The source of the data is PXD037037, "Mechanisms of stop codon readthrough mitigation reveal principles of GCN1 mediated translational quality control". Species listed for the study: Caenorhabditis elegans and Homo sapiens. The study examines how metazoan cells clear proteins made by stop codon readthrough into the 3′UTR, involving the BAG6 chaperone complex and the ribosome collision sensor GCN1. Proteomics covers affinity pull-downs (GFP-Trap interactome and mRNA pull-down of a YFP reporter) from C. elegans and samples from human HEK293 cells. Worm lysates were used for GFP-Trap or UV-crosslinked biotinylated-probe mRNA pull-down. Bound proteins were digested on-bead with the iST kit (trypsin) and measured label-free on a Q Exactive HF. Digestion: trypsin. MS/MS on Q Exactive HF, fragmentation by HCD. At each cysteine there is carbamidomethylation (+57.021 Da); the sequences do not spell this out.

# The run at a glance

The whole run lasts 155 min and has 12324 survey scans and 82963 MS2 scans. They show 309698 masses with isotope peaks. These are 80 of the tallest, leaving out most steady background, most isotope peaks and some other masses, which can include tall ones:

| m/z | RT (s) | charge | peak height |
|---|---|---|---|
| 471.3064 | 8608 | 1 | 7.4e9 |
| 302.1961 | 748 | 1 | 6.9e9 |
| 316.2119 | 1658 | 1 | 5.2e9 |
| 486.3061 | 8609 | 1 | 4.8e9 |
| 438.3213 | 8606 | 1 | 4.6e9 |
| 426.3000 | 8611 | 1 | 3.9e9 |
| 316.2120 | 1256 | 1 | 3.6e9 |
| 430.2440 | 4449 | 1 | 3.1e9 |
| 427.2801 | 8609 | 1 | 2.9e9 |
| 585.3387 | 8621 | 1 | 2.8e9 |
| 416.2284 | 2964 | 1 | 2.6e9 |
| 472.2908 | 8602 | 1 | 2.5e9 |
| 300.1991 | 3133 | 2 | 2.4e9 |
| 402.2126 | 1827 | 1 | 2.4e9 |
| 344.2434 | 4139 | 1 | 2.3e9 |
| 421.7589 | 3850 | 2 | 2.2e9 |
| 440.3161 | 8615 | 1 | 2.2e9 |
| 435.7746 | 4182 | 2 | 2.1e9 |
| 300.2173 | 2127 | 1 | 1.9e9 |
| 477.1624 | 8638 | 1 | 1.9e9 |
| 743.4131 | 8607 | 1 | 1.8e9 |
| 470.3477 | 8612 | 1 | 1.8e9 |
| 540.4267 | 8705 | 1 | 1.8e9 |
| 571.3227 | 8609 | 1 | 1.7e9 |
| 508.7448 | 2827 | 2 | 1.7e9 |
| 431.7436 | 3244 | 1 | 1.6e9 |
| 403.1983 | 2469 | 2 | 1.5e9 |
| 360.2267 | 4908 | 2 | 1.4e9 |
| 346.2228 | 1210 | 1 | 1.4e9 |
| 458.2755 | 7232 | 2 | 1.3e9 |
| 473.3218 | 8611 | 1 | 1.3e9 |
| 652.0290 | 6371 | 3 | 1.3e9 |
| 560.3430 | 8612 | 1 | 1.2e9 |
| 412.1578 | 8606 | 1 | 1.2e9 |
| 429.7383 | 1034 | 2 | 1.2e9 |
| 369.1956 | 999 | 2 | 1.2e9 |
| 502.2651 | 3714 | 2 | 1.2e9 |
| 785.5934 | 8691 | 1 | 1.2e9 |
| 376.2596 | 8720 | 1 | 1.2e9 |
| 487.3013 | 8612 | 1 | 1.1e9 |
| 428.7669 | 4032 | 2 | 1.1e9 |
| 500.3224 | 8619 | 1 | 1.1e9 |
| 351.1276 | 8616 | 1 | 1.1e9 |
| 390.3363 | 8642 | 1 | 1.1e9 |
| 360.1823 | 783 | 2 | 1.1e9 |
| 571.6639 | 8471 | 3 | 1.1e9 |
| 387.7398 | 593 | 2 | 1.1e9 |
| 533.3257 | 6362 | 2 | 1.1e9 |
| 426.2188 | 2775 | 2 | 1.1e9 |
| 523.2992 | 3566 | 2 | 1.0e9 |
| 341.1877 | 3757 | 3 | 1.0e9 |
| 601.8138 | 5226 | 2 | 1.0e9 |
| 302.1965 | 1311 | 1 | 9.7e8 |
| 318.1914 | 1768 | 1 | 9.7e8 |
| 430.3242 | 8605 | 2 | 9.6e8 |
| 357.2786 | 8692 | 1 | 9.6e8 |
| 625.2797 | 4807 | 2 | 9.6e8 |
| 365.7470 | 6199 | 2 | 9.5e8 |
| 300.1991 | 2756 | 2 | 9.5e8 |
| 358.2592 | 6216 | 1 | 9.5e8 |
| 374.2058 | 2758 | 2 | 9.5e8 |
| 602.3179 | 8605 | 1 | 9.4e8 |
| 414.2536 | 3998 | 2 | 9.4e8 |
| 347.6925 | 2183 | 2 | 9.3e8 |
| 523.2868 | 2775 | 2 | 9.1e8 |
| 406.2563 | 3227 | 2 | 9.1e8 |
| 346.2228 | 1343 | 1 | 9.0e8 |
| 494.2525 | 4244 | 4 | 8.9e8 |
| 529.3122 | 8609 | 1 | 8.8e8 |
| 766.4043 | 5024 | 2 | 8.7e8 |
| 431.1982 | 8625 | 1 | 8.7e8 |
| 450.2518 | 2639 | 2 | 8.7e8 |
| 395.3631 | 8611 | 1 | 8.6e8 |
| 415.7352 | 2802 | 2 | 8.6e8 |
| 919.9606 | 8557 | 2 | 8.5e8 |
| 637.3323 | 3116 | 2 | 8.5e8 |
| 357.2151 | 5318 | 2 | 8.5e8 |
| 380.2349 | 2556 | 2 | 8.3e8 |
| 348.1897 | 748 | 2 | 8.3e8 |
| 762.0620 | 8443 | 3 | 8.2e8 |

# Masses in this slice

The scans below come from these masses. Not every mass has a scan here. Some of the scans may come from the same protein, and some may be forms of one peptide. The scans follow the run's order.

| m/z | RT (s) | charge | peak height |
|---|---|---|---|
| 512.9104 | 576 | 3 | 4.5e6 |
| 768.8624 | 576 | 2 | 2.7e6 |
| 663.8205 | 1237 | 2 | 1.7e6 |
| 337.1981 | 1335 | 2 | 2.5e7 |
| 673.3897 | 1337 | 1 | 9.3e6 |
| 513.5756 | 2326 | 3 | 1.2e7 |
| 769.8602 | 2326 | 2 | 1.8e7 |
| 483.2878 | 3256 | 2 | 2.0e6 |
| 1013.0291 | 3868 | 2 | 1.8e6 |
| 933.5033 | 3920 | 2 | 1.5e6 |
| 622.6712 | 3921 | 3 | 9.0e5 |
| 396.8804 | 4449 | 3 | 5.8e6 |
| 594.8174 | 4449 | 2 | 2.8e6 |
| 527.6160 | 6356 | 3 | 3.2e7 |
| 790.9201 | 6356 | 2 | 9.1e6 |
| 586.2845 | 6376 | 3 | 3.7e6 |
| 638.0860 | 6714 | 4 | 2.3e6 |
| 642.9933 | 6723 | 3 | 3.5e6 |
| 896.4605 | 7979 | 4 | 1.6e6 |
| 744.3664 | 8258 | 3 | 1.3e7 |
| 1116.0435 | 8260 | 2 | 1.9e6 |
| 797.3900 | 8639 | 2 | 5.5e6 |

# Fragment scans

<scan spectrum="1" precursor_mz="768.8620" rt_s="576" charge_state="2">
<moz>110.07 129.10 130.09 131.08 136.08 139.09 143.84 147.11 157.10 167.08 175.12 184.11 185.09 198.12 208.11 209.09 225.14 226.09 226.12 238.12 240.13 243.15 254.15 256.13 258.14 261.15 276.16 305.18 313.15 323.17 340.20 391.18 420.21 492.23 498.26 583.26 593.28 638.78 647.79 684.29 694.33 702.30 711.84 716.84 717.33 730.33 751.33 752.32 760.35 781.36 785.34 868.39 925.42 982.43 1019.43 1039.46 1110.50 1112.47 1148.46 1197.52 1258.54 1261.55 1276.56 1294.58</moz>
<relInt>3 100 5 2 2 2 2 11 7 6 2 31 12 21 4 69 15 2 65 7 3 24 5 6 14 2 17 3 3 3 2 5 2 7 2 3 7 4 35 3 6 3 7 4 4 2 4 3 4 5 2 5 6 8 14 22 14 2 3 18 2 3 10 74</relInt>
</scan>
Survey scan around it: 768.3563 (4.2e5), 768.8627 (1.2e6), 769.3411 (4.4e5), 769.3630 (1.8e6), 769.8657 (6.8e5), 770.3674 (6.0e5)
Sequence: NKPSAGGGSSTTTDEK, almost certain
Identified fragments: {"129.10": "y1-H2O", "130.09": "y1-NH3", "147.11": "y1", "157.10": "int. PS-CO", "167.08": "int. PS-H2O", "185.09": "int. PS", "225.14": "b2-H2O", "226.12": "b2-NH3", "238.12": "int. PSA-H2O", "243.15": "b2", "256.13": "int. PSA", "258.14": "y2-H2O", "276.16": "y2", "313.15": "int. PSAG", "323.17": "b3-NH3", "340.20": "b3", "391.18": "y3", "492.23": "y4", "498.26": "b5", "593.28": "y5", "638.78": "y14-H2O^2", "647.79": "y14^2", "694.33": "y6", "711.84": "y15^2", "760.35": "precursor-NH3^2", "781.36": "y7", "868.39": "y8", "982.43": "y10", "1039.46": "y11", "1110.50": "y12", "1197.52": "y13", "1276.56": "y14-H2O", "1294.58": "y14"}

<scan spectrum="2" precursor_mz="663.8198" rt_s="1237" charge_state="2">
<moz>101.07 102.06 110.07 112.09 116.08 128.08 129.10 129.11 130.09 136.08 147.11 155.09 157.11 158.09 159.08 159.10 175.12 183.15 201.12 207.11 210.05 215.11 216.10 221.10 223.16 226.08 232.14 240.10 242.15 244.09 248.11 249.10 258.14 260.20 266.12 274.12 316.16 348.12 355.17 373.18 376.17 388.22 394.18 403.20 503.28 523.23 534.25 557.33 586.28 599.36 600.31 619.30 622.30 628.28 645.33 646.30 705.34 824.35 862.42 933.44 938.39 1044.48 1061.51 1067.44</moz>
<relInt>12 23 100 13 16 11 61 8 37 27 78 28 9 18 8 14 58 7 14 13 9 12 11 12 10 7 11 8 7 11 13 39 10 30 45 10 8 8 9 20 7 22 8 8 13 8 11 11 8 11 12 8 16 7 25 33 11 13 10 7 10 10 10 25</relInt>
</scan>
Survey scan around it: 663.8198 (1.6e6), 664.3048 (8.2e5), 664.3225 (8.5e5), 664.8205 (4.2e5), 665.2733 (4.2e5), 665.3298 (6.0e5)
Sequence: HQQEVSDNEIK, almost certain
Identified fragments: {"101.07": "imm. Q", "102.06": "imm. E", "110.07": "imm. H", "129.10": "y1-H2O", "130.09": "y1-NH3", "147.11": "y1", "216.10": "int. NE-CO", "226.08": "int. NE-H2O", "244.09": "int. NE", "248.11": "b2-H2O", "249.10": "b2-NH3", "260.20": "y2", "266.12": "b2", "355.17": "b6^2", "376.17": "b3-H2O", "394.18": "b3", "503.28": "y4", "523.23": "b4", "586.28": "y10-H2O^2", "622.30": "b5", "705.34": "y6", "824.35": "b7", "933.44": "y8", "938.39": "b8", "1044.48": "y9-NH3", "1061.51": "y9", "1067.44": "b9"}

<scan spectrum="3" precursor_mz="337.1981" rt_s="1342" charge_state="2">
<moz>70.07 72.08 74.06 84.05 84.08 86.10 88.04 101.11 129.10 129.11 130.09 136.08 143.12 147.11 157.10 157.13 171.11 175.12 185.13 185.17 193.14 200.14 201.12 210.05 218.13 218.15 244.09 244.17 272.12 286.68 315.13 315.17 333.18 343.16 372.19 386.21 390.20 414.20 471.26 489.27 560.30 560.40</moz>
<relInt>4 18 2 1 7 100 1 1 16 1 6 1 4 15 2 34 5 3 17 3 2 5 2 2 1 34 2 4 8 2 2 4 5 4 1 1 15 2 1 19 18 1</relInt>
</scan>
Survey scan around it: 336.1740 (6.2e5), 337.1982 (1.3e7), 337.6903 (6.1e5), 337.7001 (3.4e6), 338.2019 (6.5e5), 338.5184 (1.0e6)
Sequence: LAVGDAK, almost certain
Identified fragments: {"72.08": "imm. V", "84.08": "imm. K-NH3", "86.10": "imm. L/I", "88.04": "imm. D", "101.11": "imm. K", "129.10": "y1-H2O", "130.09": "y1-NH3", "143.12": "int. AV-CO", "147.11": "y1", "157.10": "int. VG", "157.13": "a2", "171.11": "int. AV", "185.13": "b2", "200.14": "y2-H2O", "201.12": "y2-NH3", "218.15": "y2", "244.09": "int. GDA", "272.12": "int. VGD", "315.17": "y3-H2O", "333.18": "y3", "343.16": "int. AVGD", "372.19": "y4-H2O", "390.20": "y4", "471.26": "y5-H2O", "489.27": "y5", "560.30": "y6"}

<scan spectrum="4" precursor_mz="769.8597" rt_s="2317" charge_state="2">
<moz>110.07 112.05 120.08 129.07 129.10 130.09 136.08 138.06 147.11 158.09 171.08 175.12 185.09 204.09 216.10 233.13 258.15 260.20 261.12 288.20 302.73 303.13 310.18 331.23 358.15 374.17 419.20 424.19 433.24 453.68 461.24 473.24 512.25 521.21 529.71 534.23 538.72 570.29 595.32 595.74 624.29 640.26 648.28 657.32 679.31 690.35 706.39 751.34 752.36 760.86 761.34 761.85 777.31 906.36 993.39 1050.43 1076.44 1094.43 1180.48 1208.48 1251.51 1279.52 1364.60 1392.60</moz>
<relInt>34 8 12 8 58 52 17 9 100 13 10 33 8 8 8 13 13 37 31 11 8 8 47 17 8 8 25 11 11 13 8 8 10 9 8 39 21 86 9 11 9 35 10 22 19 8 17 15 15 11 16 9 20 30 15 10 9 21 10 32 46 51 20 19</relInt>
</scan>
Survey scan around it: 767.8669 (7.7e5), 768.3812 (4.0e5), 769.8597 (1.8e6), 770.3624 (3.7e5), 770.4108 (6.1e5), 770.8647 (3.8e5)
Sequence: RFDDNEESTNAIK, almost certain
Identified fragments: {"120.08": "imm. F", "129.10": "y1-H2O", "130.09": "y1-NH3", "147.11": "y1", "216.10": "int. TN", "260.20": "y2", "303.13": "int. STN", "331.23": "y3", "374.17": "int. STNA", "419.20": "b3", "453.68": "b7^2", "534.23": "b4", "538.72": "b9-H2O^2", "595.74": "b10-H2O^2", "640.26": "b11^2", "648.28": "b5", "761.34": "precursor-NH3^2", "777.31": "b6", "906.36": "b7", "993.39": "b8", "1076.44": "b9-H2O", "1094.43": "b9", "1180.48": "a10", "1208.48": "b10", "1251.51": "a11", "1279.52": "b11", "1364.60": "y12-H2O", "1392.60": "b12"}

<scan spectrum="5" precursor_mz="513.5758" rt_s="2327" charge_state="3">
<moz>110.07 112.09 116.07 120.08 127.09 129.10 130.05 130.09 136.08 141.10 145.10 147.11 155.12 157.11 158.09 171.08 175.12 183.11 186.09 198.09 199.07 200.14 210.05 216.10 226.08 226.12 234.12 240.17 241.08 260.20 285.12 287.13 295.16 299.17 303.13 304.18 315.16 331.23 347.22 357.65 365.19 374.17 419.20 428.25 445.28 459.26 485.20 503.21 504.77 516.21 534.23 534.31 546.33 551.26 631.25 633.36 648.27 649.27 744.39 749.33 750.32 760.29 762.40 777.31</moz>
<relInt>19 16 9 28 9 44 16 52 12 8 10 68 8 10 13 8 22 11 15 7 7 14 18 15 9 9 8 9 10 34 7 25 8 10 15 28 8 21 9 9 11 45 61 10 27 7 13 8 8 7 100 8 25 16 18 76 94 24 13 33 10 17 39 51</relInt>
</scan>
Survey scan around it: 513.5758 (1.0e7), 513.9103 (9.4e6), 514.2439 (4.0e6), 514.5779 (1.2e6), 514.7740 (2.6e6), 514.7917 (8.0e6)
The same neutral mass as scan 4, in a different charge state and at about the same time. Shared peaks include that scan's b3, b4, b5, b6, y1, y2 and y3.
Sequence: RFDDNEESTNAIK, almost certain
Identified fragments: {"112.09": "imm. R-NH3", "120.08": "imm. F", "129.10": "y1-H2O", "130.09": "y1-NH3", "147.11": "y1", "158.09": "int. NA-CO", "186.09": "int. NA", "198.09": "int. TN-H2O", "216.10": "int. TN", "260.20": "y2", "285.12": "int. STN-H2O", "287.13": "int. TNA", "299.17": "int. NAI", "303.13": "int. STN", "304.18": "b2", "331.23": "y3", "374.17": "int. STNA", "419.20": "b3", "428.25": "y4-NH3", "445.28": "y4", "534.23": "b4", "546.33": "y5", "631.25": "b5-NH3", "633.36": "y6", "648.27": "b5", "744.39": "y7-H2O", "749.33": "a6", "760.29": "b6-NH3", "762.40": "y7", "777.31": "b6"}

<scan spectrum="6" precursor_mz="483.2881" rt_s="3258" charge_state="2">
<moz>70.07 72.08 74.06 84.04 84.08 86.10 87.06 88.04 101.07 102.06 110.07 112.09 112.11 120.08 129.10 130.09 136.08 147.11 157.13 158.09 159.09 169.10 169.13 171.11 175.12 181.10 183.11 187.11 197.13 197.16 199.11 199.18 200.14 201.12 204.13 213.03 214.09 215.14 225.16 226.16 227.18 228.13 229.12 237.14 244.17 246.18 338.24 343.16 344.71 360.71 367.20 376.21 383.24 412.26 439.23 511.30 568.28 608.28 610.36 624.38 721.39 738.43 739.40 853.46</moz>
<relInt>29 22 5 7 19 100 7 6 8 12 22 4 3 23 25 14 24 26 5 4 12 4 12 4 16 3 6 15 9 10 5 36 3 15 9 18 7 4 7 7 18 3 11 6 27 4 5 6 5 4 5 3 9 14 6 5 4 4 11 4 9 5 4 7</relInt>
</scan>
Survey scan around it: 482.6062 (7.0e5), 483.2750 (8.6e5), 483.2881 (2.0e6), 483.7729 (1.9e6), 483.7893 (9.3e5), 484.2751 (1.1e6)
Sequence: LLEPTPAPK, almost certain
Identified fragments: {"70.07": "imm. P", "74.06": "imm. T", "84.04": "imm. E-H2O", "84.08": "imm. K-NH3", "86.10": "imm. L/I", "102.06": "imm. E", "129.10": "y1-H2O", "130.09": "y1-NH3", "147.11": "y1", "199.18": "a2", "226.16": "y2-H2O", "227.18": "b2", "244.17": "y2", "367.20": "int. PTPA", "412.26": "y4", "610.36": "y6", "721.39": "y7-H2O", "739.40": "y7"}

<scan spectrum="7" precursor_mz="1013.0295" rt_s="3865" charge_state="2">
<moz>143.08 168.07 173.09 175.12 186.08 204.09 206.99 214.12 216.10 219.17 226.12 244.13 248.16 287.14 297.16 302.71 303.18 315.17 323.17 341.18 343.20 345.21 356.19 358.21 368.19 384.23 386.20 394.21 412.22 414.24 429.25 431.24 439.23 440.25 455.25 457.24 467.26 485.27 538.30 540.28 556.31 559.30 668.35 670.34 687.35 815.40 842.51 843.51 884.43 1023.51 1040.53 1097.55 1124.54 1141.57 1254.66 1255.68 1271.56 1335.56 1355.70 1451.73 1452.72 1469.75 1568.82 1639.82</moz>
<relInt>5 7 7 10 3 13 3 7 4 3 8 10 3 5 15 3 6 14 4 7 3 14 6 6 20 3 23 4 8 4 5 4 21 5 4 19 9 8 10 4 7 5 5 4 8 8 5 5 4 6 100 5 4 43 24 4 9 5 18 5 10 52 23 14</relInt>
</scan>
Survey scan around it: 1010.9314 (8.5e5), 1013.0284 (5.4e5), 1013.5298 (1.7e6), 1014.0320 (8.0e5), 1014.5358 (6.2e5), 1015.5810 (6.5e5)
Sequence: AAATAAVNTLTPQQQQQQR, almost certain
Identified fragments: {"143.08": "b2", "173.09": "int. AT", "175.12": "y1", "214.12": "b3", "216.10": "int. NT", "226.12": "int. PQ", "244.13": "int. AAT", "297.16": "b4-H2O", "303.18": "y2", "315.17": "b4", "343.20": "int. TAAV", "356.19": "int. AAVN", "358.21": "a5", "368.19": "b5-H2O", "386.20": "b5", "429.25": "a6", "431.24": "y3", "439.23": "b6-H2O", "457.24": "b6", "538.30": "b7-H2O", "556.31": "b7", "559.30": "y4", "687.35": "y5", "1040.53": "y8", "1124.54": "y9-NH3", "1141.57": "y9", "1254.66": "y10", "1355.70": "y11", "1451.73": "y12-H2O", "1452.72": "y12-NH3", "1469.75": "y12", "1568.82": "y13"}

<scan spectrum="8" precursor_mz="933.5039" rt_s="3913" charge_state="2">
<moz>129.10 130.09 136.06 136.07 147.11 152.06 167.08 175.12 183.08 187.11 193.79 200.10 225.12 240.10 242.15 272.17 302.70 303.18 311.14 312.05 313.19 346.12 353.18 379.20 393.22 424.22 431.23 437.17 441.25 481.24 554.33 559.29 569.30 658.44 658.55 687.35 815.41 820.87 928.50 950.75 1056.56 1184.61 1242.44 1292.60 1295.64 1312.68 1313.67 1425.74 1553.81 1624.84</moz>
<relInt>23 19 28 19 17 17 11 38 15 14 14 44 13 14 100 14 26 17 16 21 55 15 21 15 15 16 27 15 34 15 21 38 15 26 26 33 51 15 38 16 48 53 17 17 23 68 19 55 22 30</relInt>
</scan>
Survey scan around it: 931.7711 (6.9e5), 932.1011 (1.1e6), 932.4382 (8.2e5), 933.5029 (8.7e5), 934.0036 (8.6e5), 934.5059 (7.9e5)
Sequence: IQAQIQQQIQQQQQR, almost certain
Identified fragments: {"175.12": "y1", "200.10": "int. QA", "225.12": "b2-NH3", "242.15": "b2", "303.18": "y2", "313.19": "b3", "424.22": "b4-NH3", "431.23": "y3", "441.25": "b4", "554.33": "b5", "559.29": "y4", "687.35": "y5", "815.41": "y6", "928.50": "y7", "1056.56": "y8", "1184.61": "y9", "1295.64": "y10-NH3", "1312.68": "y10", "1425.74": "y11", "1553.81": "y12", "1624.84": "y13"}

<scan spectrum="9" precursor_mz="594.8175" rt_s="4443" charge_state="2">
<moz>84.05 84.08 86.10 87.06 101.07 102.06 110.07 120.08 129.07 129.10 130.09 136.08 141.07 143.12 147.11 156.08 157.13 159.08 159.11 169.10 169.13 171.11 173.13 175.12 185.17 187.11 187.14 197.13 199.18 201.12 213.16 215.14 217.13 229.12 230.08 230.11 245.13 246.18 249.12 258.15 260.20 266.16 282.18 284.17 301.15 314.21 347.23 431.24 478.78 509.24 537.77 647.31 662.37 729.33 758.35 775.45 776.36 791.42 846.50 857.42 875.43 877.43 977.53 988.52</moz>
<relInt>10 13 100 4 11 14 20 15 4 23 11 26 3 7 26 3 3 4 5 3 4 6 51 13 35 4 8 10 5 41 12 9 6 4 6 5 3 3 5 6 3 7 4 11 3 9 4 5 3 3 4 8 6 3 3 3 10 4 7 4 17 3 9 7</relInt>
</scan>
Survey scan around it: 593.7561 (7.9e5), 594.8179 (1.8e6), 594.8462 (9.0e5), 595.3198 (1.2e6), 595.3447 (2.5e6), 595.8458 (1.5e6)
Sequence: SLIVESEFHK, almost certain
Identified fragments: {"84.05": "imm. E-H2O", "84.08": "imm. K-NH3", "86.10": "imm. L/I", "102.06": "imm. E", "110.07": "imm. H", "120.08": "imm. F", "129.10": "y1-H2O", "130.09": "y1-NH3", "147.11": "y1", "173.13": "a2", "185.17": "int. IV-CO", "201.12": "b2", "213.16": "int. IV", "229.12": "int. VE", "266.16": "y2-H2O", "284.17": "y2", "314.21": "b3", "431.24": "y3", "647.31": "y5", "758.35": "y6-H2O", "776.36": "y6", "857.42": "y7-H2O", "875.43": "y7", "988.52": "y8"}

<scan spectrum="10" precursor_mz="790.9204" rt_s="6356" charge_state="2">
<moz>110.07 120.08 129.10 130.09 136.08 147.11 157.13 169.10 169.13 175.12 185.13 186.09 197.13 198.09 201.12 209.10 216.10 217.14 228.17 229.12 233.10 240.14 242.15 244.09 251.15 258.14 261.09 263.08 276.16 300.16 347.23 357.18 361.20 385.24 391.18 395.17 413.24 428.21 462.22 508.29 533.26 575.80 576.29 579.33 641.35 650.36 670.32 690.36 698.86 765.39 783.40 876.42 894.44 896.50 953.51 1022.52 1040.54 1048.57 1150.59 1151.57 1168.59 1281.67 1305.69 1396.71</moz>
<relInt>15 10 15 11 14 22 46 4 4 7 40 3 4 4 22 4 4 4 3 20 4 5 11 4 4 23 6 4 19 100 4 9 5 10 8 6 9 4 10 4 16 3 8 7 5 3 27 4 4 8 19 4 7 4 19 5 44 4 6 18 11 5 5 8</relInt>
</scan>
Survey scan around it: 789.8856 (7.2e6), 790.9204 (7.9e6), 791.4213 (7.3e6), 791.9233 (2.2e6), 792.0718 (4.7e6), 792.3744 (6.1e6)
Sequence: ALDLQSGILHAADEK, almost certain
Identified fragments: {"110.07": "imm. H", "129.10": "y1-H2O", "130.09": "y1-NH3", "147.11": "y1", "157.13": "a2", "185.13": "b2", "198.09": "int. QS-H2O", "201.12": "int. LD-CO", "209.10": "int. HA", "216.10": "int. QS", "229.12": "int. LD", "242.15": "int. LQ", "251.15": "int. LH", "258.14": "y2-H2O", "276.16": "y2", "300.16": "b3", "357.18": "int. DLQ", "385.24": "a4", "391.18": "y3", "395.17": "int. HAAD", "413.24": "b4", "462.22": "y4", "533.26": "y5", "575.80": "y11-H2O^2", "576.29": "y11-NH3^2", "641.35": "y12^2", "670.32": "y6", "698.86": "y13^2", "765.39": "y7-H2O", "783.40": "y7", "896.50": "y8", "953.51": "y9", "1022.52": "y10-H2O", "1040.54": "y10", "1048.57": "b10", "1150.59": "y11-H2O", "1151.57": "y11-NH3", "1168.59": "y11", "1281.67": "y12", "1305.69": "b13", "1396.71": "y13"}

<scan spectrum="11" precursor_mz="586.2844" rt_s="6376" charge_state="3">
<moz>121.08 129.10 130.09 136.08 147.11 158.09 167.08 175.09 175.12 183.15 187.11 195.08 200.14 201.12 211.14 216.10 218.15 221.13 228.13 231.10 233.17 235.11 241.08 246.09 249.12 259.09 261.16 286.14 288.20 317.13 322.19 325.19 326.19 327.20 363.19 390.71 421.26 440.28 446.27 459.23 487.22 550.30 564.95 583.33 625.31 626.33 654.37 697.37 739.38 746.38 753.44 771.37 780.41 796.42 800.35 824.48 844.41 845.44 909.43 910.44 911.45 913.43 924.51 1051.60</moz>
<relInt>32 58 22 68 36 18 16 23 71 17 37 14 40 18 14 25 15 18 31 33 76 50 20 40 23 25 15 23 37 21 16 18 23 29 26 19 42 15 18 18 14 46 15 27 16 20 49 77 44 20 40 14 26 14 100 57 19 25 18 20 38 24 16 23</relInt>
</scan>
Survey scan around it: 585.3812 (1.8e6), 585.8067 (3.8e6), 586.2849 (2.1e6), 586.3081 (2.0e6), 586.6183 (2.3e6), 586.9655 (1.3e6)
Sequence: EEMNAMNLAVAHSLAR, highly likely
Identified fragments: {"158.09": "y1-NH3", "175.12": "y1", "231.10": "a2", "241.08": "b2-H2O", "259.09": "b2", "446.27": "y4", "583.33": "y5", "654.37": "y6", "753.44": "y7", "824.48": "y8", "1051.60": "y10"}
Probably co-isolated: SQSRPEDIM[Oxidation]FEVFR, charge 3, m/z 586.28; its peaks: b2 216.10, y2 322.19, y3 421.26, b4 459.23, y4 550.30, y5 697.37, b7 800.35, y6 844.41, b8 913.43

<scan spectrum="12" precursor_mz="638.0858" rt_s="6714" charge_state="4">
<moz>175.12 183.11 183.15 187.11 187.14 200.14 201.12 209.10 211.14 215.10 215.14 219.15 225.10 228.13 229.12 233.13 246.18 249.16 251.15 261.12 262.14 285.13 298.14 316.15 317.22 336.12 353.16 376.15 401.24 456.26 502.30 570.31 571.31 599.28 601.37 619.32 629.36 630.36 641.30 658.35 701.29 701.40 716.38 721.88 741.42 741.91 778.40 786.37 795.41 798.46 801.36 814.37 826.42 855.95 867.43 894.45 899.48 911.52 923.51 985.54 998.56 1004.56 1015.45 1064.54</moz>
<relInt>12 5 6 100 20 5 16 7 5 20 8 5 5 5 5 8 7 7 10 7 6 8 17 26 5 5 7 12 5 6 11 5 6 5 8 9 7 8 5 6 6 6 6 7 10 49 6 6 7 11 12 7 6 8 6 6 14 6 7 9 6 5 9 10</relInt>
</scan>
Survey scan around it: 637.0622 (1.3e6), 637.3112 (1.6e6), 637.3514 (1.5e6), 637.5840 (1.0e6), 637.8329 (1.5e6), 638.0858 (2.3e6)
Sequence: DVTIFHAHAILHQANYDVGQAVK at M+2, highly likely
Identified fragments: {"187.11": "a2", "215.10": "b2", "246.18": "y2", "298.14": "b3-H2O", "316.15": "b3", "317.22": "y3", "502.30": "y5", "601.37": "y6", "721.88": "y13^2", "778.40": "y14^2", "826.42": "b15-NH3^2", "1064.54": "y10"}

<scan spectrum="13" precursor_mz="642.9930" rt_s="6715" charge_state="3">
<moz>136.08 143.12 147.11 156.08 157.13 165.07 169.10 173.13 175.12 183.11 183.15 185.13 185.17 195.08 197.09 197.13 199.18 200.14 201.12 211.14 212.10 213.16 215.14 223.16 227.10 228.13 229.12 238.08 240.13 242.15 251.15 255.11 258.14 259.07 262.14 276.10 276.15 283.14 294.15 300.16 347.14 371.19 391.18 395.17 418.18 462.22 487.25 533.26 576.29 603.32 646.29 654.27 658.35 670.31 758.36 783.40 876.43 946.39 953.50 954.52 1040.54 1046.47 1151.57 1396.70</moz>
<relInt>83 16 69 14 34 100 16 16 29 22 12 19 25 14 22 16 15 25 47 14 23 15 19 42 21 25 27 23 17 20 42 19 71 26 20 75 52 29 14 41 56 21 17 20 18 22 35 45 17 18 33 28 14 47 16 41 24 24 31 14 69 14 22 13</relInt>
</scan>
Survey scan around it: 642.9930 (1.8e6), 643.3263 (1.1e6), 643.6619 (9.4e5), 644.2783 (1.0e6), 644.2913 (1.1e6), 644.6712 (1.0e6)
Against scan 10, the neutral mass is about 346.13 Da heavier. Recurring here: that scan's y3, y4, y5, y6, y7, y9, y10 and y13. Moved by the same mass: that scan's b3 to 646.29 (b6 here).
Sequence: M[Oxidation]QAALDLQSGILHAADEK, almost certain
Identified fragments: {"147.11": "y1", "212.10": "b2-CH4SO", "258.14": "y2-H2O", "259.07": "b2-NH3", "276.10": "b2", "276.15": "y2", "283.14": "b3-CH4SO", "300.16": "int. ALD", "347.14": "b3", "371.19": "int. AALD", "391.18": "y3", "395.17": "int. HAAD", "418.18": "b4", "462.22": "y4", "533.26": "y5", "576.29": "y11-NH3^2", "646.29": "b6", "670.31": "y6", "783.40": "y7", "953.50": "y9", "1040.54": "y10", "1151.57": "y11-NH3", "1396.70": "y13"}

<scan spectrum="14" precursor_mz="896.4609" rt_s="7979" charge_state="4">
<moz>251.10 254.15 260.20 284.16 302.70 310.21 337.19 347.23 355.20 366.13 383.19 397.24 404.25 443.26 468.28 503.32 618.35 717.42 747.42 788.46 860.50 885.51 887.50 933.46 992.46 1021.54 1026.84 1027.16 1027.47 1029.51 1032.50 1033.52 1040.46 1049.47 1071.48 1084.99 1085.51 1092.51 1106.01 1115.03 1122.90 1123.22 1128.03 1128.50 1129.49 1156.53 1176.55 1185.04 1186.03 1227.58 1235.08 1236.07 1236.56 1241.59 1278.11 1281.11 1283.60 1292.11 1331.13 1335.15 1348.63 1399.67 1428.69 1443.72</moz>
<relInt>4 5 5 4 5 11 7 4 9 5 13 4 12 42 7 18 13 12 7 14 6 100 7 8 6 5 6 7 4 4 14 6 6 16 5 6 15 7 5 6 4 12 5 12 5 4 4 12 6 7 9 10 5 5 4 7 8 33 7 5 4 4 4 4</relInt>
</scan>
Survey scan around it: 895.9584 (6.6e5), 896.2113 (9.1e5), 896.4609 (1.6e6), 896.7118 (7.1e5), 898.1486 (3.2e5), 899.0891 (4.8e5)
Sequence: LTISAPSLHTTTEGDETRDIGSGENIPAVDVGSLK at M+2, highly likely
Identified fragments: {"260.20": "y2", "310.21": "b3-H2O", "347.23": "y3", "383.19": "int. PAVD", "397.24": "b4-H2O", "404.25": "y4", "443.26": "y9^2", "468.28": "b5-H2O", "503.32": "y5", "618.35": "y6", "717.42": "y7", "788.46": "y8", "885.51": "y9", "933.46": "y27^3", "1026.84": "b30^3", "1032.50": "y30^3", "1122.90": "y33^3", "1235.08": "b24^2", "1283.60": "b25-NH3^2", "1292.11": "b25^2", "1331.13": "y26^2", "1348.63": "b26^2", "1399.67": "y27^2"}

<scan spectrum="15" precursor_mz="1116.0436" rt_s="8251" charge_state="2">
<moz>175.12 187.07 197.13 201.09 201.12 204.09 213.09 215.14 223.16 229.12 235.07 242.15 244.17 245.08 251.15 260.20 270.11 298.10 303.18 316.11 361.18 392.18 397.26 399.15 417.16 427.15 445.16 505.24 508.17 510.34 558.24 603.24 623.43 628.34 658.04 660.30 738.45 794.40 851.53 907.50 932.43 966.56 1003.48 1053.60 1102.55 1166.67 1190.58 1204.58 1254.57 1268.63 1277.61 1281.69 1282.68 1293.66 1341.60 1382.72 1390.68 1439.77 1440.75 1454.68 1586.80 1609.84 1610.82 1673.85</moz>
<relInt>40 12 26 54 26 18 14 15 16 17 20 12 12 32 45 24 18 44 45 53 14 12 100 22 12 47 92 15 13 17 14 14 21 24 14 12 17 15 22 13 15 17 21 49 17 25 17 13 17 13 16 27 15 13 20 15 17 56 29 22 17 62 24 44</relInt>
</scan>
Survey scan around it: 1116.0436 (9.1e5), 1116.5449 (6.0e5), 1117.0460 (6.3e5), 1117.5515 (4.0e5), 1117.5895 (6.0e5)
Sequence: EDAEISM[Oxidation]GTDISDIDLIHIK, almost certain
Identified fragments: {"187.07": "int. DA", "201.09": "int. AE", "201.12": "int. IS", "223.16": "int. IH-CO", "229.12": "int. DI", "235.07": "int. SM[Oxidation]", "245.08": "b2", "251.15": "int. IH", "260.20": "y2", "298.10": "b3-H2O", "316.11": "b3", "397.26": "y3", "417.16": "a4", "427.15": "b4-H2O", "445.16": "b4", "510.34": "y4", "558.24": "b5", "623.43": "y5", "738.45": "y6", "851.53": "y7", "966.56": "y8", "1053.60": "y9", "1166.67": "y10", "1281.69": "y11", "1439.77": "y13", "1586.80": "y14", "1609.84": "y15-CH4SO", "1673.85": "y15"}

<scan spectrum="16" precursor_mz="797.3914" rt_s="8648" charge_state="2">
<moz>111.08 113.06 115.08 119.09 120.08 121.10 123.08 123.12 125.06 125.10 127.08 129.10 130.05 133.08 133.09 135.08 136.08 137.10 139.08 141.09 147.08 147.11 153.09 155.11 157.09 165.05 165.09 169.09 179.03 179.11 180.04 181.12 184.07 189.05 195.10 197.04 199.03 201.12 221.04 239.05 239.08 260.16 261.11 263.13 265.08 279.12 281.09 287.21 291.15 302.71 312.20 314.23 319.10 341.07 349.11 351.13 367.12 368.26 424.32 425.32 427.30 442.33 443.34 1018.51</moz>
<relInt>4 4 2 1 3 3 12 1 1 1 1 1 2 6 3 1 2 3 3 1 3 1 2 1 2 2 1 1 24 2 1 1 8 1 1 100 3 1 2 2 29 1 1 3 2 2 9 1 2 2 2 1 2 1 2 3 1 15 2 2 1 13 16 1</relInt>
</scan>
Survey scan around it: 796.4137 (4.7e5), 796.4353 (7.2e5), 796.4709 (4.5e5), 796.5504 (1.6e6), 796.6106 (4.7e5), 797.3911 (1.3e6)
Sequence: no confident match

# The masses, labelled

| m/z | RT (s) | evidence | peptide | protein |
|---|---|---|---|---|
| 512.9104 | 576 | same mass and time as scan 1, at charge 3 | NKPSAGGGSSTTTDEK | lin-40 |
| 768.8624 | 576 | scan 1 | NKPSAGGGSSTTTDEK | lin-40 |
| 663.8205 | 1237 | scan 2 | HQQEVSDNEIK | rme-6 |
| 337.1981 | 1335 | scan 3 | LAVGDAK | nol-58 |
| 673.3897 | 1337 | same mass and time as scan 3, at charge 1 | LAVGDAK | nol-58 |
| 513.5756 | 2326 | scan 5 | RFDDNEESTNAIK | nol-58 |
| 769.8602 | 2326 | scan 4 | RFDDNEESTNAIK | nol-58 |
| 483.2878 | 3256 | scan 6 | LLEPTPAPK | rme-6 |
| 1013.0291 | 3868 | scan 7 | AAATAAVNTLTPQQQQQQR | lin-40 |
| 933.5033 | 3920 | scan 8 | IQAQIQQQIQQQQQR | lin-40 |
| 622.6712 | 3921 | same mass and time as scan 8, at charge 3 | IQAQIQQQIQQQQQR | lin-40 |
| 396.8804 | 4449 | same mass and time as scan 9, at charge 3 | SLIVESEFHK | lin-40 |
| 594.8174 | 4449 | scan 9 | SLIVESEFHK | lin-40 |
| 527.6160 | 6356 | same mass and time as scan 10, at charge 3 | ALDLQSGILHAADEK | rpn-6.1 |
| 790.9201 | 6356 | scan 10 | ALDLQSGILHAADEK | rpn-6.1 |
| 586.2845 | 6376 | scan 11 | EEMNAMNLAVAHSLAR | nol-58 |
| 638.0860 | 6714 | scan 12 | DVTIFHAHAILHQANYDVGQAVK at M+2 | lin-40 |
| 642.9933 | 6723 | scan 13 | M[Oxidation]QAALDLQSGILHAADEK | rpn-6.1 |
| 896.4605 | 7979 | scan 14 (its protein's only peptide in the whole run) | LTISAPSLHTTTEGDETRDIGSGENIPAVDVGSLK at M+2 | UPF0496 protein (O61933) (rests on one peptide) |
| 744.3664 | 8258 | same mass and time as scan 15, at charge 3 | EDAEISM[Oxidation]GTDISDIDLIHIK | nol-58 |
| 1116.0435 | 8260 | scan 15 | EDAEISM[Oxidation]GTDISDIDLIHIK | nol-58 |
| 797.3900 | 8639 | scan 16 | unknown | - |

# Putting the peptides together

- Scans 1, 7, 8, 9 and 12: 5 peptides of DIOX_N domain-containing protein (lin-40, O61907). These scans cover residues 423-445, 538-553, 660-678, 725-739 and 826-835 of its 1022 residues.
- Scans 2 and 6: 2 peptides of Receptor-mediated endocytosis protein 6 (rme-6, Q9GYH7). These scans cover residues 41-51 and 551-559 of its 1093 residues.
- Scans 3, 4, 5, 11 and 15: 4 peptides of Nop domain-containing protein (nol-58, O45012). These scans cover residues 86-92, 131-146, 234-253 and 439-451 of its 487 residues.
- Scans 10 and 13: 2 peptides of Probable 26S proteasome regulatory subunit rpn-6.1 (rpn-6.1, Q20938). These scans cover residues 221-238 of its 438 residues.